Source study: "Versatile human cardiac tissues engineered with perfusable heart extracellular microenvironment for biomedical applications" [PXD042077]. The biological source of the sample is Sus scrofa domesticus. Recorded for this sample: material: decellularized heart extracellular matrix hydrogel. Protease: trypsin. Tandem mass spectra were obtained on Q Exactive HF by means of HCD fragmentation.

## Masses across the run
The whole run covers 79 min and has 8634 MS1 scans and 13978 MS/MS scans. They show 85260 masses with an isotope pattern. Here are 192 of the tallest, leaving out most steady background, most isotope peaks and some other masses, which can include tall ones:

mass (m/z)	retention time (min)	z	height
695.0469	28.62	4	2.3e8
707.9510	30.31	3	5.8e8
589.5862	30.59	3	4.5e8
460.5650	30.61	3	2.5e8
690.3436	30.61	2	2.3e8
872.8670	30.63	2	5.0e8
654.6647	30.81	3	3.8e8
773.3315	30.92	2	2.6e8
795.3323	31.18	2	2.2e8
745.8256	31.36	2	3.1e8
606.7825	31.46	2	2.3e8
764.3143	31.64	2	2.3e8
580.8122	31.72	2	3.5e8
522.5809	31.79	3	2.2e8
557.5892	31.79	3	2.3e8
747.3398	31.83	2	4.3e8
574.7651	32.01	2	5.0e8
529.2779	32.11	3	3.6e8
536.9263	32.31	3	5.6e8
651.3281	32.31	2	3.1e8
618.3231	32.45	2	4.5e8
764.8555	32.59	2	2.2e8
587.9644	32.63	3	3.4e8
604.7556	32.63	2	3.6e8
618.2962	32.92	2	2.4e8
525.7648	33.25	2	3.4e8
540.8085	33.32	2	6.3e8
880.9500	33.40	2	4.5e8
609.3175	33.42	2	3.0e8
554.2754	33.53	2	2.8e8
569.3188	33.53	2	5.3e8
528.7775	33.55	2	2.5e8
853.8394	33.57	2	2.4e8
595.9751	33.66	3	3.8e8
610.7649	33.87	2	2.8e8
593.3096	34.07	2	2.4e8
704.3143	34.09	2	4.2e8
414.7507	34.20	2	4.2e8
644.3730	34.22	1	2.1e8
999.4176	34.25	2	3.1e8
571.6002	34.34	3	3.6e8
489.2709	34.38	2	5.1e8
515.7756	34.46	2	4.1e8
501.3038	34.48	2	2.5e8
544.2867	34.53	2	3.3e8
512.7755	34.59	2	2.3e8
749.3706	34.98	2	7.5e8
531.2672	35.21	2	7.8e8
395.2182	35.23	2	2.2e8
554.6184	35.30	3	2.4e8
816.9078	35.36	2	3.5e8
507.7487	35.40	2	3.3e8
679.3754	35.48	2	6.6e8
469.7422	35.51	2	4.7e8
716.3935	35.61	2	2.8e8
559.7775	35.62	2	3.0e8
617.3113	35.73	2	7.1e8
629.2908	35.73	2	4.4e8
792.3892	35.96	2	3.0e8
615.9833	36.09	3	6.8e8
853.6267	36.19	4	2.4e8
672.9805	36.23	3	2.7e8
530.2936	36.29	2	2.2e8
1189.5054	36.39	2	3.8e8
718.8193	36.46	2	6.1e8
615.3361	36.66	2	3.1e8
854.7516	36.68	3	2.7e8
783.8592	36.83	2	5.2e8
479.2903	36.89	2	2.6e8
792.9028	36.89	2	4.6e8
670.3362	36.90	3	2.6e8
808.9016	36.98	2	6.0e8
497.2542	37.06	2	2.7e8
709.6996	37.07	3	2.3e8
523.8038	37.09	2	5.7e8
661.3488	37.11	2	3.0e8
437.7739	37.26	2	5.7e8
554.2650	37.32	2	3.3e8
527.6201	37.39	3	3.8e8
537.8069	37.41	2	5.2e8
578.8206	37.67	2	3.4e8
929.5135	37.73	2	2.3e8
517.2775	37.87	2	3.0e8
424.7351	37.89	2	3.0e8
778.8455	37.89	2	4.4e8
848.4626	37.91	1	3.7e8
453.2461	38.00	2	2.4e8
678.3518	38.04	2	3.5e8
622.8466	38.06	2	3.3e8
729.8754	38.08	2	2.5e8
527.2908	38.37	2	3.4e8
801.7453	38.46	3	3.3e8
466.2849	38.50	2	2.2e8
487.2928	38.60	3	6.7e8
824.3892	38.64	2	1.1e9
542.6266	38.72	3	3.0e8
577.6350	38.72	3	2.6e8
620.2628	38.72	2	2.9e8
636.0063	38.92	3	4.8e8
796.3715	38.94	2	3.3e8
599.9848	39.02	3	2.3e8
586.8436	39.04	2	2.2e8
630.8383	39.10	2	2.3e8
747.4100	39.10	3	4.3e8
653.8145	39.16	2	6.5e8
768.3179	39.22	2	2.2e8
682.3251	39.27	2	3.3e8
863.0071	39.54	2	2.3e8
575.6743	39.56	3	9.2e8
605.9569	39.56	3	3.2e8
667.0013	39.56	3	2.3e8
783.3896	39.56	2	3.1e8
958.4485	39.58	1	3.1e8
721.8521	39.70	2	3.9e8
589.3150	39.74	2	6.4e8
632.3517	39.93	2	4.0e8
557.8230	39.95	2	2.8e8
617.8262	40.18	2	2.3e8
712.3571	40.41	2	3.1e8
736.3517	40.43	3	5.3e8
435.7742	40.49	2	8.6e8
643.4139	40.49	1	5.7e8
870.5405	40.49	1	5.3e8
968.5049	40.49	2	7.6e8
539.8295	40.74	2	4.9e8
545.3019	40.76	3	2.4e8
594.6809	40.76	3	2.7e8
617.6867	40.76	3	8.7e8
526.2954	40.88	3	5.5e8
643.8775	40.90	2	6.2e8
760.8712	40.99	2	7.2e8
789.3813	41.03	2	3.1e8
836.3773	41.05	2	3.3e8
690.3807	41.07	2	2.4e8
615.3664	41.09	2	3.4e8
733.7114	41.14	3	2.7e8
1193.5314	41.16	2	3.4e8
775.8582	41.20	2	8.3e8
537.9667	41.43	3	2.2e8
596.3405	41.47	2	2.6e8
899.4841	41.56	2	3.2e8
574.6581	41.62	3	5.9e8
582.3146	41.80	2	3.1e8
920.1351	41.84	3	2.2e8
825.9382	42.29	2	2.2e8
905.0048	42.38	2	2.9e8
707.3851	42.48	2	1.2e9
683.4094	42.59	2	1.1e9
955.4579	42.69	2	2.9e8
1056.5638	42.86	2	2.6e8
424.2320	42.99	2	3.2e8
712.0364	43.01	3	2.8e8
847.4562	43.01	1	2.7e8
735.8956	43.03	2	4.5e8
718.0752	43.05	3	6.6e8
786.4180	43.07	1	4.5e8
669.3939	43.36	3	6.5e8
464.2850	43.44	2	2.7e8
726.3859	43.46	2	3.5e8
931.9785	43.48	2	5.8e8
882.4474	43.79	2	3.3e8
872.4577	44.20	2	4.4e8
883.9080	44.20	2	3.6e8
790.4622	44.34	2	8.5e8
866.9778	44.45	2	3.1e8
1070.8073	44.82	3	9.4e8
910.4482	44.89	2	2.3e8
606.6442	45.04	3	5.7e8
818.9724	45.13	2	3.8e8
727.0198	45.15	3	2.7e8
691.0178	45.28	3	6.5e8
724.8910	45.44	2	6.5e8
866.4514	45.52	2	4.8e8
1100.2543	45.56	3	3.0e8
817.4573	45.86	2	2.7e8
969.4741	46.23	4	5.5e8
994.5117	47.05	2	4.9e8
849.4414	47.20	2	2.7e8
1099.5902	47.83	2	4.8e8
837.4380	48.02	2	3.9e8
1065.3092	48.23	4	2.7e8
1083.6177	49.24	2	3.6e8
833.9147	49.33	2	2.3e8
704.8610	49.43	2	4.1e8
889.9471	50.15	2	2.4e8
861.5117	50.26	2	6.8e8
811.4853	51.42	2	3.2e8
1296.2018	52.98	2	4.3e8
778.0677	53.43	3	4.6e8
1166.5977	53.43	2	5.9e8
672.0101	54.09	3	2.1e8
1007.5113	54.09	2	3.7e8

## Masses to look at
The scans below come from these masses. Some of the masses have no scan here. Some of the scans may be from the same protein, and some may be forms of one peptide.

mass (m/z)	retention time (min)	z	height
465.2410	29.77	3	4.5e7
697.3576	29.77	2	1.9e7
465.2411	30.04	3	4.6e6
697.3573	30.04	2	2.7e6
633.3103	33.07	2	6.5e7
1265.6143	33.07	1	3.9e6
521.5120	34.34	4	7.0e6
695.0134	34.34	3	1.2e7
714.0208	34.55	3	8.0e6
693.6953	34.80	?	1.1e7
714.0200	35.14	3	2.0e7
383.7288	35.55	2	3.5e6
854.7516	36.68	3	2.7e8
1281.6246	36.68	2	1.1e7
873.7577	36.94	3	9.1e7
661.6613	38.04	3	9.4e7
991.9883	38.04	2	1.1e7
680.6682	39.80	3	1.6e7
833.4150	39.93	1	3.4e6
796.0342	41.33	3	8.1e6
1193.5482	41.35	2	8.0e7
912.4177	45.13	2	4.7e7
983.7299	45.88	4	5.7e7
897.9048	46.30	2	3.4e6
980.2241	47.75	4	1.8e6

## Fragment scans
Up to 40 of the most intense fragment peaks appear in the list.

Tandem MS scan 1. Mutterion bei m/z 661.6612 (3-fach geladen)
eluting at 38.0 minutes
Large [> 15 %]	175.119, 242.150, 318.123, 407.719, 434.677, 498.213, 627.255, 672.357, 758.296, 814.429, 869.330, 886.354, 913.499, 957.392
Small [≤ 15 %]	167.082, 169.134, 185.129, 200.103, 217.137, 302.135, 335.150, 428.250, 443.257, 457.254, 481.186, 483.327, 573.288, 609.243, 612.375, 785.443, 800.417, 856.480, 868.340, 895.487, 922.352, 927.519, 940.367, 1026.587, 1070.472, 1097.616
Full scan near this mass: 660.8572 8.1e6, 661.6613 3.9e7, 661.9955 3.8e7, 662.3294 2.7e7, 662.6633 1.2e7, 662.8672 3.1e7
Annotated peaks: y1 +R = 175.119, y2 +C[Carbamidomethyl] = 335.150, y3 +Y = 498.213, y4 +E = 627.255, y5 +M = 758.296, y6 +Q = 886.354, y7 +A = 957.392, y8 +L = 1070.472, b2 +IQ = 242.150, b4 +KL = 483.327, b5 +E = 612.375, b7 +SD = 814.429, b7(2+) = 407.719, b8 +V = 913.499, b8(2+) = 457.254, b9 +L = 1026.587, b10 +A = 1097.616, y2-NH3 = 318.123, y3-NH3 = 481.186, y4-H2O = 609.243, y6-H2O = 868.340, y6-NH3 = 869.330, y6-H2O(2+) = 434.677, y7-NH3 = 940.367, b8-H2O = 895.487, int LA = 185.129, int AQ = 200.103, int SDV = 302.135
Proposed peptides: {"IQKLESDVLAQMEYC[Carbamidomethyl]R": "almost certain, 99%"}
Protein: Fibrinogen beta chain (A0A480TMT6)

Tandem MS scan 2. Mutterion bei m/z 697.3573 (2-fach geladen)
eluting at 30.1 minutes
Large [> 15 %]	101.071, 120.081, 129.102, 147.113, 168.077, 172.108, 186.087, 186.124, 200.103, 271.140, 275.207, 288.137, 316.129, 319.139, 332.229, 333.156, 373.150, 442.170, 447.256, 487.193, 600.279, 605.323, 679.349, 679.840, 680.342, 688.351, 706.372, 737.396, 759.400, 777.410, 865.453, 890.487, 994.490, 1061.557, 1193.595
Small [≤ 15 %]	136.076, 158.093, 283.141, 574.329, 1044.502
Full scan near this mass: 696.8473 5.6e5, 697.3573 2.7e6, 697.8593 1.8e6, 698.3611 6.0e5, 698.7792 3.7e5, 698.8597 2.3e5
Annotated peaks: y1 +K = 147.113, y2 +K = 275.207, y3 +G = 332.229, y4 +D = 447.256, y6 +SA = 605.323, y7 +T = 706.372, y8 +A = 777.410, y9 +I = 890.487, y11 +GN = 1061.557, b2 +QG = 186.087, b3 +F = 333.156, y1-H2O = 129.102, y8-H2O = 759.400, b2-H2O = 168.077, b3-NH3 = 316.129, b4-NH3 = 373.150, b5-NH3 = 487.193, b6-NH3 = 600.279, a1 = 101.071, a2 = 158.093, int GK = 186.124, int FGN = 319.139, imm F = 120.081
Proposed peptides: {"QGFGNIATSADGKK": "almost certain, 99%"}
Protein: Fibrinogen beta chain (A0A480TMT6)

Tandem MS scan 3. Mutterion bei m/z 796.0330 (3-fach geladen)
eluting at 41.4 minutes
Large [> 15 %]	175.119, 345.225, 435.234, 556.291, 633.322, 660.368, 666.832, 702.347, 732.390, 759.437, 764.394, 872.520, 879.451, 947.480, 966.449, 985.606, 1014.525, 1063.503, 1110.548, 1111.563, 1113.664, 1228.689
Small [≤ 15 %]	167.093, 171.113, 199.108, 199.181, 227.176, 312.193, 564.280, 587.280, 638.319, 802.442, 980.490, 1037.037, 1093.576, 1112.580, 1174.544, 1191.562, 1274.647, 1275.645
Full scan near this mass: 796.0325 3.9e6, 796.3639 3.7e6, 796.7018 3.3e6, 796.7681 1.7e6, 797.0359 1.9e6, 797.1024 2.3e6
Annotated peaks: y1 +R = 175.119, y3 +PY = 435.234, y4 +E = 564.280, y6 +SI = 764.394, y8 +SD = 966.449, y9 +P = 1063.503, y10 +Q = 1191.562, y10-NH3 = 1174.544, y10-H2O(2+) = 587.280
Proposed peptides: {"NGGETSEMYLIQPSDSIEPYR": "highly likely, 90%"}
Protein: Fibrinogen beta chain (A0A480TMT6)
Likely interfering peptide: GDFSNANNNDNIYSQVSEELR [z=3] - y5 = 633.322, y6 = 732.390, y8 = 947.480, y9 = 1110.548

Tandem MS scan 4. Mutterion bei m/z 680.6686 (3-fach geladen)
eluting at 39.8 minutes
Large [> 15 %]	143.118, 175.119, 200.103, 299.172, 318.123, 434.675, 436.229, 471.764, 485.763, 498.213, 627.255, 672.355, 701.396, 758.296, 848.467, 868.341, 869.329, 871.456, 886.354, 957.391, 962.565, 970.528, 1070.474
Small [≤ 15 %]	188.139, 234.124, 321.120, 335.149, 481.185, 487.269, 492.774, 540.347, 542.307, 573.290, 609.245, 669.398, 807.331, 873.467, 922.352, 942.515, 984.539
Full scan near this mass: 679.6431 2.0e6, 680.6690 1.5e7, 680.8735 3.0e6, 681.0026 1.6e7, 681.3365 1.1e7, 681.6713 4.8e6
Relative to scan 1, the neutral mass is about 57.02 Da heavier. Recurring here: scan 1's y1, y2, y3, y4, y5, y6, y7 and y8. Shifted by that mass, divided by the ion's charge: that scan's b2 to 299.172, b4 to 540.347, b5 to 669.398, b7 to 871.456, b7(2+) to 436.229.
Annotated peaks: y1 +R = 175.119, y2 +C[Carbamidomethyl] = 335.149, y3 +Y = 498.213, y4 +E = 627.255, y5 +M = 758.296, y6 +Q = 886.354, y7 +A = 957.391, y8 +L = 1070.474, b2 +[Carbamidomethyl]-IQ = 299.172, b4 +KL = 540.347, b5 +E = 669.398, b7 +SD = 871.456, b7(2+) = 436.229, b8 +V = 970.528, b8(2+) = 485.763, b9(2+) +L = 542.307, y2-NH3 = 318.123, y3-NH3 = 481.185, y4-H2O = 609.245, y6-H2O = 868.341, y6-NH3 = 869.329, y6-H2O(2+) = 434.675, a1 = 143.118, int AQ = 200.103
Proposed peptides: {"[Carbamidomethyl]-IQKLESDVLAQMEYC[Carbamidomethyl]R": "more likely than not, 70%"}
Protein: Fibrinogen beta chain (A0A480TMT6), if the peptide is right

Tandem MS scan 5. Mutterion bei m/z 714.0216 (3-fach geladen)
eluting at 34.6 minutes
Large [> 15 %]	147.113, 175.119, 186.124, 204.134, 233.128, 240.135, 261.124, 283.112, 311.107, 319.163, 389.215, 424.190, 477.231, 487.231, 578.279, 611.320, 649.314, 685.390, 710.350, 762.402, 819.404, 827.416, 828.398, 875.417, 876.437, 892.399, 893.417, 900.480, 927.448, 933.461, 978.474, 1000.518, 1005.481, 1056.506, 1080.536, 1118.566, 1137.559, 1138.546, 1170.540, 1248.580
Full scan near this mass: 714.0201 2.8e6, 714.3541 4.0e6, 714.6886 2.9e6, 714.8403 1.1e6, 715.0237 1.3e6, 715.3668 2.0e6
Annotated peaks: y1 +K = 147.113, y2 +G = 204.134, y3 +D = 319.163, y5 +SA = 477.231, y6 +T = 578.279, y7 +A = 649.314, y8 +I = 762.402, y9 +N = 876.437, y10 +G = 933.461, y11 +F = 1080.536, y12 +G = 1137.559, y16(2+) = 827.416, b1 +[Carbamidomethyl]-K = 186.124, b3 +WD = 487.231, y13-NH3 = 1248.580, int PY-CO = 233.128, int PY = 261.124
Proposed peptides: {"[Carbamidomethyl]-KWDPYKQGFGNIATSADGK": "highly likely, 85%"}
Protein: Fibrinogen beta chain (A0A480TMT6)

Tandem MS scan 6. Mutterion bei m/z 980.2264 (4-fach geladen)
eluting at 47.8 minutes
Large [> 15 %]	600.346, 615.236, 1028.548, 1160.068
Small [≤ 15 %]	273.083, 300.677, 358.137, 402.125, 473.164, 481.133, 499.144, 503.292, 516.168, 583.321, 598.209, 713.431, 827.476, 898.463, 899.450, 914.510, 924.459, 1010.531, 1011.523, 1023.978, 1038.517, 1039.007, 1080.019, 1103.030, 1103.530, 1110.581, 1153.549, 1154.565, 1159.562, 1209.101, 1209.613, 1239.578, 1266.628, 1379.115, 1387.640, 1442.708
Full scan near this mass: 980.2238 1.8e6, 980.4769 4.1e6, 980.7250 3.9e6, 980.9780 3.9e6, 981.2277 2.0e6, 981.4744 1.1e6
Annotated peaks: y4 = 503.292, y5 +P = 600.346, y5(2+) = 300.677, y6 +I = 713.431, y7 +N = 827.476, y8 +S = 914.510, y9 +N = 1028.548, b2 +[Carbamyl]-DN = 273.083, b3 +E = 402.125, b4 +N = 516.168, b5 +V = 615.236, y5-NH3 = 583.321, y9-H2O = 1010.531, y9-NH3 = 1011.523, y10-NH3 = 1110.581, b4-NH3 = 499.144, b5-NH3 = 598.209, int NEN = 358.137
Proposed peptides: {"[Carbamyl]-DNENVINEFSSELEKHQLYIDETVNSNIPTNLR": "about even, 40%"}
Protein: Fibrinogen beta chain (A0A480TMT6), if the peptide is right

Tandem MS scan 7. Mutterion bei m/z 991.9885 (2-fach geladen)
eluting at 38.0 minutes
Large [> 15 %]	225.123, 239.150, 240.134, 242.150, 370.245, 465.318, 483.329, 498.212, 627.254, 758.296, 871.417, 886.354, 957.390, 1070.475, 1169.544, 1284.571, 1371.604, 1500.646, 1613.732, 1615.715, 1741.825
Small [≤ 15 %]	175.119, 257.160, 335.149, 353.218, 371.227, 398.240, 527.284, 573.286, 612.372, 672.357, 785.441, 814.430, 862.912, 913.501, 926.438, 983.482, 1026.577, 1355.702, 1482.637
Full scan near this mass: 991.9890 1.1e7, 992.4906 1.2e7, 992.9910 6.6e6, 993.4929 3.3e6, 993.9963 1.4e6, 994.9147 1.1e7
Same neutral mass as scan 1, in a different charge state and at about the same time. The peaks in common include scan 1's y1, y2, y3, y4, y5, y6, y7 and y8.
Annotated peaks: y1 +R = 175.119, y2 +C[Carbamidomethyl] = 335.149, y3 +Y = 498.212, y4 +E = 627.254, y5 +M = 758.296, y6 +Q = 886.354, y7 +A = 957.390, y8 +L = 1070.475, y9 +V = 1169.544, y10 +D = 1284.571, y11 +S = 1371.604, y12 +E = 1500.646, y13 +L = 1613.732, y14 +K = 1741.825, y14(2+) = 871.417, b2 +IQ = 242.150, b3 +K = 370.245, b4 +L = 483.329, b5 +E = 612.372, b7 +SD = 814.430, b8 +V = 913.501, b9 +L = 1026.577, y12-H2O = 1482.637, y15-H2O(2+) = 926.438, b2-NH3 = 225.123, b3-NH3 = 353.218, b4-H2O = 465.318, precursor-NH3(2+) = 983.482, int QK = 257.160, int KLE = 371.227
Proposed peptides: {"IQKLESDVLAQMEYC[Carbamidomethyl]R": "almost certain, 99%"}
Protein: Fibrinogen beta chain (A0A480TMT6)

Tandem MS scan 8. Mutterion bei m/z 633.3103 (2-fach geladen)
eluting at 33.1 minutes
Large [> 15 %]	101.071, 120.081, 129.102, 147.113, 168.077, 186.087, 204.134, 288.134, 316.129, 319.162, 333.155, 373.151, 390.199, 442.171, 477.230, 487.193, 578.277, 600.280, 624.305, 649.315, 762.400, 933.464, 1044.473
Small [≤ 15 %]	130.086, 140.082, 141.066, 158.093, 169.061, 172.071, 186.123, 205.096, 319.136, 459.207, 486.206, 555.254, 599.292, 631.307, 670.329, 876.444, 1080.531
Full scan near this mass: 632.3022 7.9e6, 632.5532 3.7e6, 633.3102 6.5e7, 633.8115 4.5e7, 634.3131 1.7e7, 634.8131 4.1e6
Relative to scan 2, the neutral mass is about 128.09 Da lighter. The peaks in common include that scan's b2, b3 and y1. Shifted by that mass: scan 2's y3 to 204.134 (y2 here), y4 to 319.162 (y3 here), y6 to 477.230 (y5 here), y7 to 578.277 (y6 here), y8 to 649.315 (y7 here).
Annotated peaks: y1 +K = 147.113, y2 +G = 204.134, y3 +D = 319.162, y4 +A = 390.199, y5 +S = 477.230, y6 +T = 578.277, y7 +A = 649.315, y8 +I = 762.400, y9 +N = 876.444, y10 +G = 933.464, y11 +F = 1080.531, b2 +QG = 186.087, b3 +F = 333.155, y1-H2O = 129.102, y1-NH3 = 130.086, y2-H2O = 186.123, y7-H2O = 631.307, b2-H2O = 168.077, b2-NH3 = 169.061, b3-NH3 = 316.129, b4-NH3 = 373.151, b5-H2O = 486.206, b5-NH3 = 487.193, b6-H2O = 599.292, b6-NH3 = 600.280, b7-H2O = 670.329, b11-H2O = 1044.473, a1 = 101.071, a2 = 158.093, precursor-H2O(2+) = 624.305, int GN = 172.071, int GF = 205.096, imm F = 120.081
Proposed peptides: {"QGFGNIATSADGK": "almost certain, 99%"}
Protein: Fibrinogen beta chain (A0A480TMT6)

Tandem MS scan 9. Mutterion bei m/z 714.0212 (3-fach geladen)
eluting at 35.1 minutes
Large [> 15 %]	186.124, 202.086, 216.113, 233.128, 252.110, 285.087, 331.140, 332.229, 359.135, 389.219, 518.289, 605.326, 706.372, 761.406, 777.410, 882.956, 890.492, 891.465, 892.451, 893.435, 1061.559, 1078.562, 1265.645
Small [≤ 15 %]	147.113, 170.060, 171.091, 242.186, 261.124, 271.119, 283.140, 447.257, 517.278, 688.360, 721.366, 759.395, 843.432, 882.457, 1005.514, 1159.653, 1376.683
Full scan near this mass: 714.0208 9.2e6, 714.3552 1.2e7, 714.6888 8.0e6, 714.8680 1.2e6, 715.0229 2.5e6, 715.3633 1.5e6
Compared with scan 2, this peptide measures about 746.34 Da heavier. Shared peaks include that scan's y1, y3, y4, y6, y7, y8, y9 and y11.
Annotated peaks: y1 +K = 147.113, y3 +GK = 332.229, y4 +D = 447.257, y5 +A = 518.289, y6 +S = 605.326, y7 +T = 706.372, y8 +A = 777.410, y9 +I = 890.492, y11 +GN = 1061.559, y13 +GF = 1265.645, y15(2+) +KQ = 761.406, y17(2+) +PY = 891.465, b2 +[Carbamidomethyl]-WD = 359.135, y7-H2O = 688.360, y8-H2O = 759.395, y14-NH3 = 1376.683, y17-H2O(2+) = 882.457, y17-NH3(2+) = 882.956, a1 = 216.113, a2 = 331.140, int GK = 186.124, int PY-CO = 233.128, int PY = 261.124, int PYK = 389.219, int PYKQ = 517.278, int PYKQGF = 721.366
Proposed peptides: {"[Carbamidomethyl]-WDPYKQGFGNIATSADGKK": "more likely than not, 70%"}
Protein: Fibrinogen beta chain (A0A480TMT6), if the peptide is right

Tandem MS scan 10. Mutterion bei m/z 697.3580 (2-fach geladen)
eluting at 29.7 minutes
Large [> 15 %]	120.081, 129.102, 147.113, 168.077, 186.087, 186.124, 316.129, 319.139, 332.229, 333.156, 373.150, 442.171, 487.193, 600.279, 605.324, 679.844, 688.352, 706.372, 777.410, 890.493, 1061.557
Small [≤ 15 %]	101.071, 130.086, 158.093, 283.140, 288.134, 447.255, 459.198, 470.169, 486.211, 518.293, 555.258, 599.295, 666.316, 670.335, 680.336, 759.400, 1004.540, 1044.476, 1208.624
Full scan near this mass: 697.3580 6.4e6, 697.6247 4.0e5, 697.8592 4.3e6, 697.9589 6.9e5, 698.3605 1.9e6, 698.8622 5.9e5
Same precursor as scan 2 and at about the same time. The peaks in common include that scan's y1, y3, y4, y6, y7, y8, y9 and y11.
Annotated peaks: y1 +K = 147.113, y3 +GK = 332.229, y4 +D = 447.255, y5 +A = 518.293, y6 +S = 605.324, y7 +T = 706.372, y8 +A = 777.410, y9 +I = 890.493, y10 +N = 1004.540, y11 +G = 1061.557, y12 +F = 1208.624, b2 +QG = 186.087, b3 +F = 333.156, y1-H2O = 129.102, y1-NH3 = 130.086, y8-H2O = 759.400, b2-H2O = 168.077, b3-NH3 = 316.129, b4-NH3 = 373.150, b5-H2O = 486.211, b5-NH3 = 487.193, b6-H2O = 599.295, b6-NH3 = 600.279, b7-H2O = 670.335, b11-H2O = 1044.476, a1 = 101.071, a2 = 158.093, int GK = 186.124, int FGN = 319.139, imm F = 120.081
Proposed peptides: {"QGFGNIATSADGKK": "almost certain, 99%"}
Protein: Fibrinogen beta chain (A0A480TMT6)

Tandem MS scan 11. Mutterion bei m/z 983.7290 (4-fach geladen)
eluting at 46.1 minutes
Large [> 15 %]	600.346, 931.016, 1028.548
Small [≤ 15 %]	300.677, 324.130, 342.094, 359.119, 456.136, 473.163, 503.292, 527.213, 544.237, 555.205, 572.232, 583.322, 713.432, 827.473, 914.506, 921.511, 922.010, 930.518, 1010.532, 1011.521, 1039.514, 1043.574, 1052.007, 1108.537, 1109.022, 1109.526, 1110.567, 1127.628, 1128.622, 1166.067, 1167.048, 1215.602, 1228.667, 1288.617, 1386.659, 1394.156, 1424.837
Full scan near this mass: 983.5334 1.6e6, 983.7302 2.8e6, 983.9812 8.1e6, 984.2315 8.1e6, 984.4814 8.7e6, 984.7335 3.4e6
Annotated peaks: no ion series assigned
Proposed peptides: unknown

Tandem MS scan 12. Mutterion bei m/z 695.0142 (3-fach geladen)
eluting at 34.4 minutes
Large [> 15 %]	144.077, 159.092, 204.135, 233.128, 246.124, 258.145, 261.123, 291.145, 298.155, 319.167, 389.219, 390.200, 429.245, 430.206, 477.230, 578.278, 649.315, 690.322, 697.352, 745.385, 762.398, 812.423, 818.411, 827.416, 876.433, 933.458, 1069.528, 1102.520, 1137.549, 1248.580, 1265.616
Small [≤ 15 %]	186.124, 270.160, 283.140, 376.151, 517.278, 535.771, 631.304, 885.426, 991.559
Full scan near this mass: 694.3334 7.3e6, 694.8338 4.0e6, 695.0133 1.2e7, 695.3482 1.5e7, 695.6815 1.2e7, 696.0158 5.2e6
Compared with scan 5, the neutral mass is about 57.02 Da lighter. Recurring here: that scan's y5, y6, y7, y8, y9, y10, y12 and y16(2+). Moved by the same mass: that scan's b3 to 430.206.
Annotated peaks: y2 +GK = 204.135, y3 +D = 319.167, y4 +A = 390.200, y5 +S = 477.230, y6 +T = 578.278, y7 +A = 649.315, y8 +I = 762.398, y9 +N = 876.433, y10 +G = 933.458, y12 +GF = 1137.549, y13 +Q = 1265.616, y14(2+) +K = 697.352, y16(2+) +PY = 827.416, b3 +KWD = 430.206, b5 +PY = 690.322, b6 +K = 818.411, y2-H2O = 186.124, y7-H2O = 631.304, y8-NH3 = 745.385, y13-NH3 = 1248.580, b2-NH3 = 298.155, int PY-CO = 233.128, int PY = 261.123, int DPY = 376.151, int PYK = 389.219, int PYKQ = 517.278, imm W = 159.092
Proposed peptides: {"KWDPYKQGFGNIATSADGK": "almost certain, 99%"}
Protein: Fibrinogen beta chain (A0A480TMT6)

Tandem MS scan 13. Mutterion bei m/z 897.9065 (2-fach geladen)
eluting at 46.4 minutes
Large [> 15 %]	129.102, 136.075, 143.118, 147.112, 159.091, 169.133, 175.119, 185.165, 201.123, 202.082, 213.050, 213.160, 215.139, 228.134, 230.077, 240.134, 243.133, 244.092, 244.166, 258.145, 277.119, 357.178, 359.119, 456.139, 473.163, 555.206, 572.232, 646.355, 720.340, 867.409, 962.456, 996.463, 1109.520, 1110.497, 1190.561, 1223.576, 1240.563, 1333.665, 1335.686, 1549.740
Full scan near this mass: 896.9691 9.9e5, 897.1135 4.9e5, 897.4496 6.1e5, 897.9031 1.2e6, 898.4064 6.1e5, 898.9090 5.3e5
Annotated peaks: y1 +K = 147.112, y6 = 720.340, y7 +F = 867.409, y8 +E = 996.463, y9 +N = 1110.497, y10 +I = 1223.576, b2 +DN = 230.077, b3 +E = 359.119, b4 +N = 473.163, b5 +V = 572.232, y1-H2O = 129.102, y2-H2O = 258.145, b2-NH3 = 213.050, b4-NH3 = 456.139, b5-NH3 = 555.206, a2 = 202.082, int VI-CO = 185.165, int VI = 213.160, int EL-CO = 215.139, int IN = 228.134, int EL = 243.133, int NE = 244.092, int EF = 277.119, int INE = 357.178
Proposed peptides: {"DNENVINEFSS[Formyl]ELEK": "about even, 45%", "DNENVINEFS[Formyl]SELEK": "about even, 45%"}
The fragments leave the site open.
Protein: Fibrinogen beta chain (A0A480TMT6)

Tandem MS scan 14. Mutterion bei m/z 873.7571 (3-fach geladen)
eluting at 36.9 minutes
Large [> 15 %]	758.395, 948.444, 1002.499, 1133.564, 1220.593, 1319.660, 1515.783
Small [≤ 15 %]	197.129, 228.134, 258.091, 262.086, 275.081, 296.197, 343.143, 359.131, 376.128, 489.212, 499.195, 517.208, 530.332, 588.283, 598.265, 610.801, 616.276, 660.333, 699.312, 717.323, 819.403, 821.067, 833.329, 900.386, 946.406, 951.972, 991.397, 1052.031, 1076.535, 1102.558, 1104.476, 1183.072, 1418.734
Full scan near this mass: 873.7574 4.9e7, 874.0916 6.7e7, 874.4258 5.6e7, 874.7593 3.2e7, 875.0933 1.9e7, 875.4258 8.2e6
Annotated peaks: y4 = 530.332, y6 +C[Carbamidomethyl]E = 819.403, y7 +E = 948.444, y8 +K = 1076.535, y9 +G = 1133.564, y10 +S = 1220.593, y10(2+) = 610.801, y11 +V = 1319.660, y11(2+) = 660.333, y12 +V = 1418.734, y13 +P = 1515.783, y13(2+) = 758.395, y16(2+) +C[Carbamidomethyl]NI = 951.972, y17(2+) +T = 1002.499, y18(2+) +V = 1052.031, y19(2+) +T = 1102.558, y21(3+) +PC[Carbamidomethyl] = 821.067, b4 = 517.208, b5 +V = 616.276, b6 +T = 717.323, b8 +C[Carbamidomethyl]N = 991.397, b9 +I = 1104.476, b4-H2O = 499.195, b5-H2O = 598.265, b6-H2O = 699.312, a2 = 228.134, a4 = 489.212, a5 = 588.283, int PV = 197.129, int PC[Carbamidomethyl] = 258.091, int C[Carbamidomethyl]T = 262.086, int C[Carbamidomethyl]N = 275.081, int PVV = 296.197, int TC[Carbamidomethyl]N = 376.128
Proposed peptides: {"[Carbamidomethyl]-TPC[Carbamidomethyl]TVTC[Carbamidomethyl]NIPVVSGKEC[Carbamidomethyl]EEIIR": "more likely than not, 75%"}
Protein: Fibrinogen beta chain (A0A480TMT6), if the peptide is right

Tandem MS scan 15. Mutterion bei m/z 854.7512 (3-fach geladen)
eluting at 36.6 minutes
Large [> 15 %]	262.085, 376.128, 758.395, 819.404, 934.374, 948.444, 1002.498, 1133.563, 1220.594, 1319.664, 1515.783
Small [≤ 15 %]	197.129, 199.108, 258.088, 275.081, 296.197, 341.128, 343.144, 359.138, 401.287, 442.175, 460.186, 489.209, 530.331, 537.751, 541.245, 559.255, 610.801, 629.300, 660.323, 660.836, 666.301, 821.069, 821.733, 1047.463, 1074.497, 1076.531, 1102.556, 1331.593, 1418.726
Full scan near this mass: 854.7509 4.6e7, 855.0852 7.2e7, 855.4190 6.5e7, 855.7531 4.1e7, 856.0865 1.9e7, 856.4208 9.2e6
Annotated peaks: y3 +IIR = 401.287, y4 +E = 530.331, y6 +C[Carbamidomethyl]E = 819.404, y7 +E = 948.444, y8 +K = 1076.531, y9 +G = 1133.563, y10 +S = 1220.594, y10(2+) = 610.801, y11 +V = 1319.664, y12 +V = 1418.726, y13 +P = 1515.783, y13(2+) = 758.395, y17(2+) = 1002.498, y19(2+) +TV = 1102.556, y21(3+) +PC[Carbamidomethyl] = 821.069, b2 +TP = 199.108, b3 +C[Carbamidomethyl] = 359.138, b4 +T = 460.186, b5 +V = 559.255, b8 +TC[Carbamidomethyl]N = 934.374, b9 +I = 1047.463, b3-H2O = 341.128, b4-H2O = 442.175, b5-H2O = 541.245, int PV = 197.129, int PC[Carbamidomethyl] = 258.088, int C[Carbamidomethyl]T = 262.085, int C[Carbamidomethyl]N = 275.081, int PVV = 296.197, int TC[Carbamidomethyl]N = 376.128, int TC[Carbamidomethyl]NI = 489.209
Proposed peptides: {"TPC[Carbamidomethyl]TVTC[Carbamidomethyl]NIPVVSGKEC[Carbamidomethyl]EEIIR": "almost certain, 98%"}
Protein: Fibrinogen beta chain (A0A480TMT6)

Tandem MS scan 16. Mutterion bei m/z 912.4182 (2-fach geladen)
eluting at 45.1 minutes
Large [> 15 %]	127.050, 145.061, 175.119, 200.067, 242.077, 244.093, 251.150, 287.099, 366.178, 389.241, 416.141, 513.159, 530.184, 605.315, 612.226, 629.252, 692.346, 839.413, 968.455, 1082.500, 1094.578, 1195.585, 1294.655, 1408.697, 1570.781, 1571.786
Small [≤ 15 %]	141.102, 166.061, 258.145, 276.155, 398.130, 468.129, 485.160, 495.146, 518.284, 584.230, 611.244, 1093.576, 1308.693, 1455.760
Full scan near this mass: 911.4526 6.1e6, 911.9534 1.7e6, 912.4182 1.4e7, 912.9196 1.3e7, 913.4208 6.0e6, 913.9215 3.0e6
Annotated peaks: y2 +EK = 276.155, y3 +L = 389.241, y4 +E = 518.284, y5 +S = 605.315, y6 +S = 692.346, y7 +F = 839.413, y8 +E = 968.455, y9 +N = 1082.500, y10 +I = 1195.585, y11 +V = 1294.655, y12 +N = 1408.697, b2 +[Carbamidomethyl]-DN = 287.099, b3 +E = 416.141, b4 +N = 530.184, b5 +V = 629.252, y2-H2O = 258.145, b3-H2O = 398.130, b4-NH3 = 513.159, b5-H2O = 611.244, b5-NH3 = 612.226, a1 = 145.061, int NE = 244.093
Proposed peptides: {"[Carbamidomethyl]-DNENVINEFSSELEK": "about even, 50%", "D[Carbamidomethyl]NENVINEFSSELEK": "less likely, 10%"}
The fragments leave the site open.
Protein: Fibrinogen beta chain (A0A480TMT6), if the peptide is right

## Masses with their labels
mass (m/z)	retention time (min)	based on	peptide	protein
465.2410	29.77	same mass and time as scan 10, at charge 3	QGFGNIATSADGKK	Fibrinogen beta chain (A0A480TMT6)
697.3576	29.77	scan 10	QGFGNIATSADGKK	Fibrinogen beta chain (A0A480TMT6)
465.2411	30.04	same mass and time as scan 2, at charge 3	QGFGNIATSADGKK	Fibrinogen beta chain (A0A480TMT6)
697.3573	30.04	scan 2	QGFGNIATSADGKK	Fibrinogen beta chain (A0A480TMT6)
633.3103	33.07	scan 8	QGFGNIATSADGK	Fibrinogen beta chain (A0A480TMT6)
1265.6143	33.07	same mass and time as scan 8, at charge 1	QGFGNIATSADGK	Fibrinogen beta chain (A0A480TMT6)
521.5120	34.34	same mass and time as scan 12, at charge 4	KWDPYKQGFGNIATSADGK	Fibrinogen beta chain (A0A480TMT6)
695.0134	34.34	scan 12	KWDPYKQGFGNIATSADGK	Fibrinogen beta chain (A0A480TMT6)
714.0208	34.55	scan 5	[Carbamidomethyl]-KWDPYKQGFGNIATSADGK	Fibrinogen beta chain (A0A480TMT6)
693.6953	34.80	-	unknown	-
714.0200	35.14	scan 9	[Carbamidomethyl]-WDPYKQGFGNIATSADGKK (uncertain)	Fibrinogen beta chain (A0A480TMT6), if the peptide is right
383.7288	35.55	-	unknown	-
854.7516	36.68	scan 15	TPC[Carbamidomethyl]TVTC[Carbamidomethyl]NIPVVSGKEC[Carbamidomethyl]EEIIR	Fibrinogen beta chain (A0A480TMT6)
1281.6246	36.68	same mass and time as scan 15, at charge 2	TPC[Carbamidomethyl]TVTC[Carbamidomethyl]NIPVVSGKEC[Carbamidomethyl]EEIIR	Fibrinogen beta chain (A0A480TMT6)
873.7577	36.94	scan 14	[Carbamidomethyl]-TPC[Carbamidomethyl]TVTC[Carbamidomethyl]NIPVVSGKEC[Carbamidomethyl]EEIIR (uncertain)	Fibrinogen beta chain (A0A480TMT6), if the peptide is right
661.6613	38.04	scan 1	IQKLESDVLAQMEYC[Carbamidomethyl]R	Fibrinogen beta chain (A0A480TMT6)
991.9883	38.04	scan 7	IQKLESDVLAQMEYC[Carbamidomethyl]R	Fibrinogen beta chain (A0A480TMT6)
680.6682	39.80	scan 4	[Carbamidomethyl]-IQKLESDVLAQMEYC[Carbamidomethyl]R (uncertain)	Fibrinogen beta chain (A0A480TMT6), if the peptide is right
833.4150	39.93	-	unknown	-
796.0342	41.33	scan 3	NGGETSEMYLIQPSDSIEPYR	Fibrinogen beta chain (A0A480TMT6)
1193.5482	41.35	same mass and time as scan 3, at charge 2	NGGETSEMYLIQPSDSIEPYR	Fibrinogen beta chain (A0A480TMT6)
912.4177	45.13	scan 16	[Carbamidomethyl]-DNENVINEFSSELEK (only a guess)	Fibrinogen beta chain (A0A480TMT6), if the peptide is right
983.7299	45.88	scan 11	unknown	-
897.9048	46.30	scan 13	DNENVINEFSS[Formyl]ELEK (site uncertain)	Fibrinogen beta chain (A0A480TMT6)
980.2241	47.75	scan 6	[Carbamyl]-DNENVINEFSSELEKHQLYIDETVNSNIPTNLR (only a guess)	Fibrinogen beta chain (A0A480TMT6), if the peptide is right

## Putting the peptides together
- Scans 1, 2, 3, 5, 7, 8, 10, 12, 13 and 15: 7 peptides of Fibrinogen beta chain (A0A480TMT6). These scans cover residues 168-182, 213-271 and 299-318 of its 495 residues. Scans 4, 6, 9, 14 and 16 may belong here too.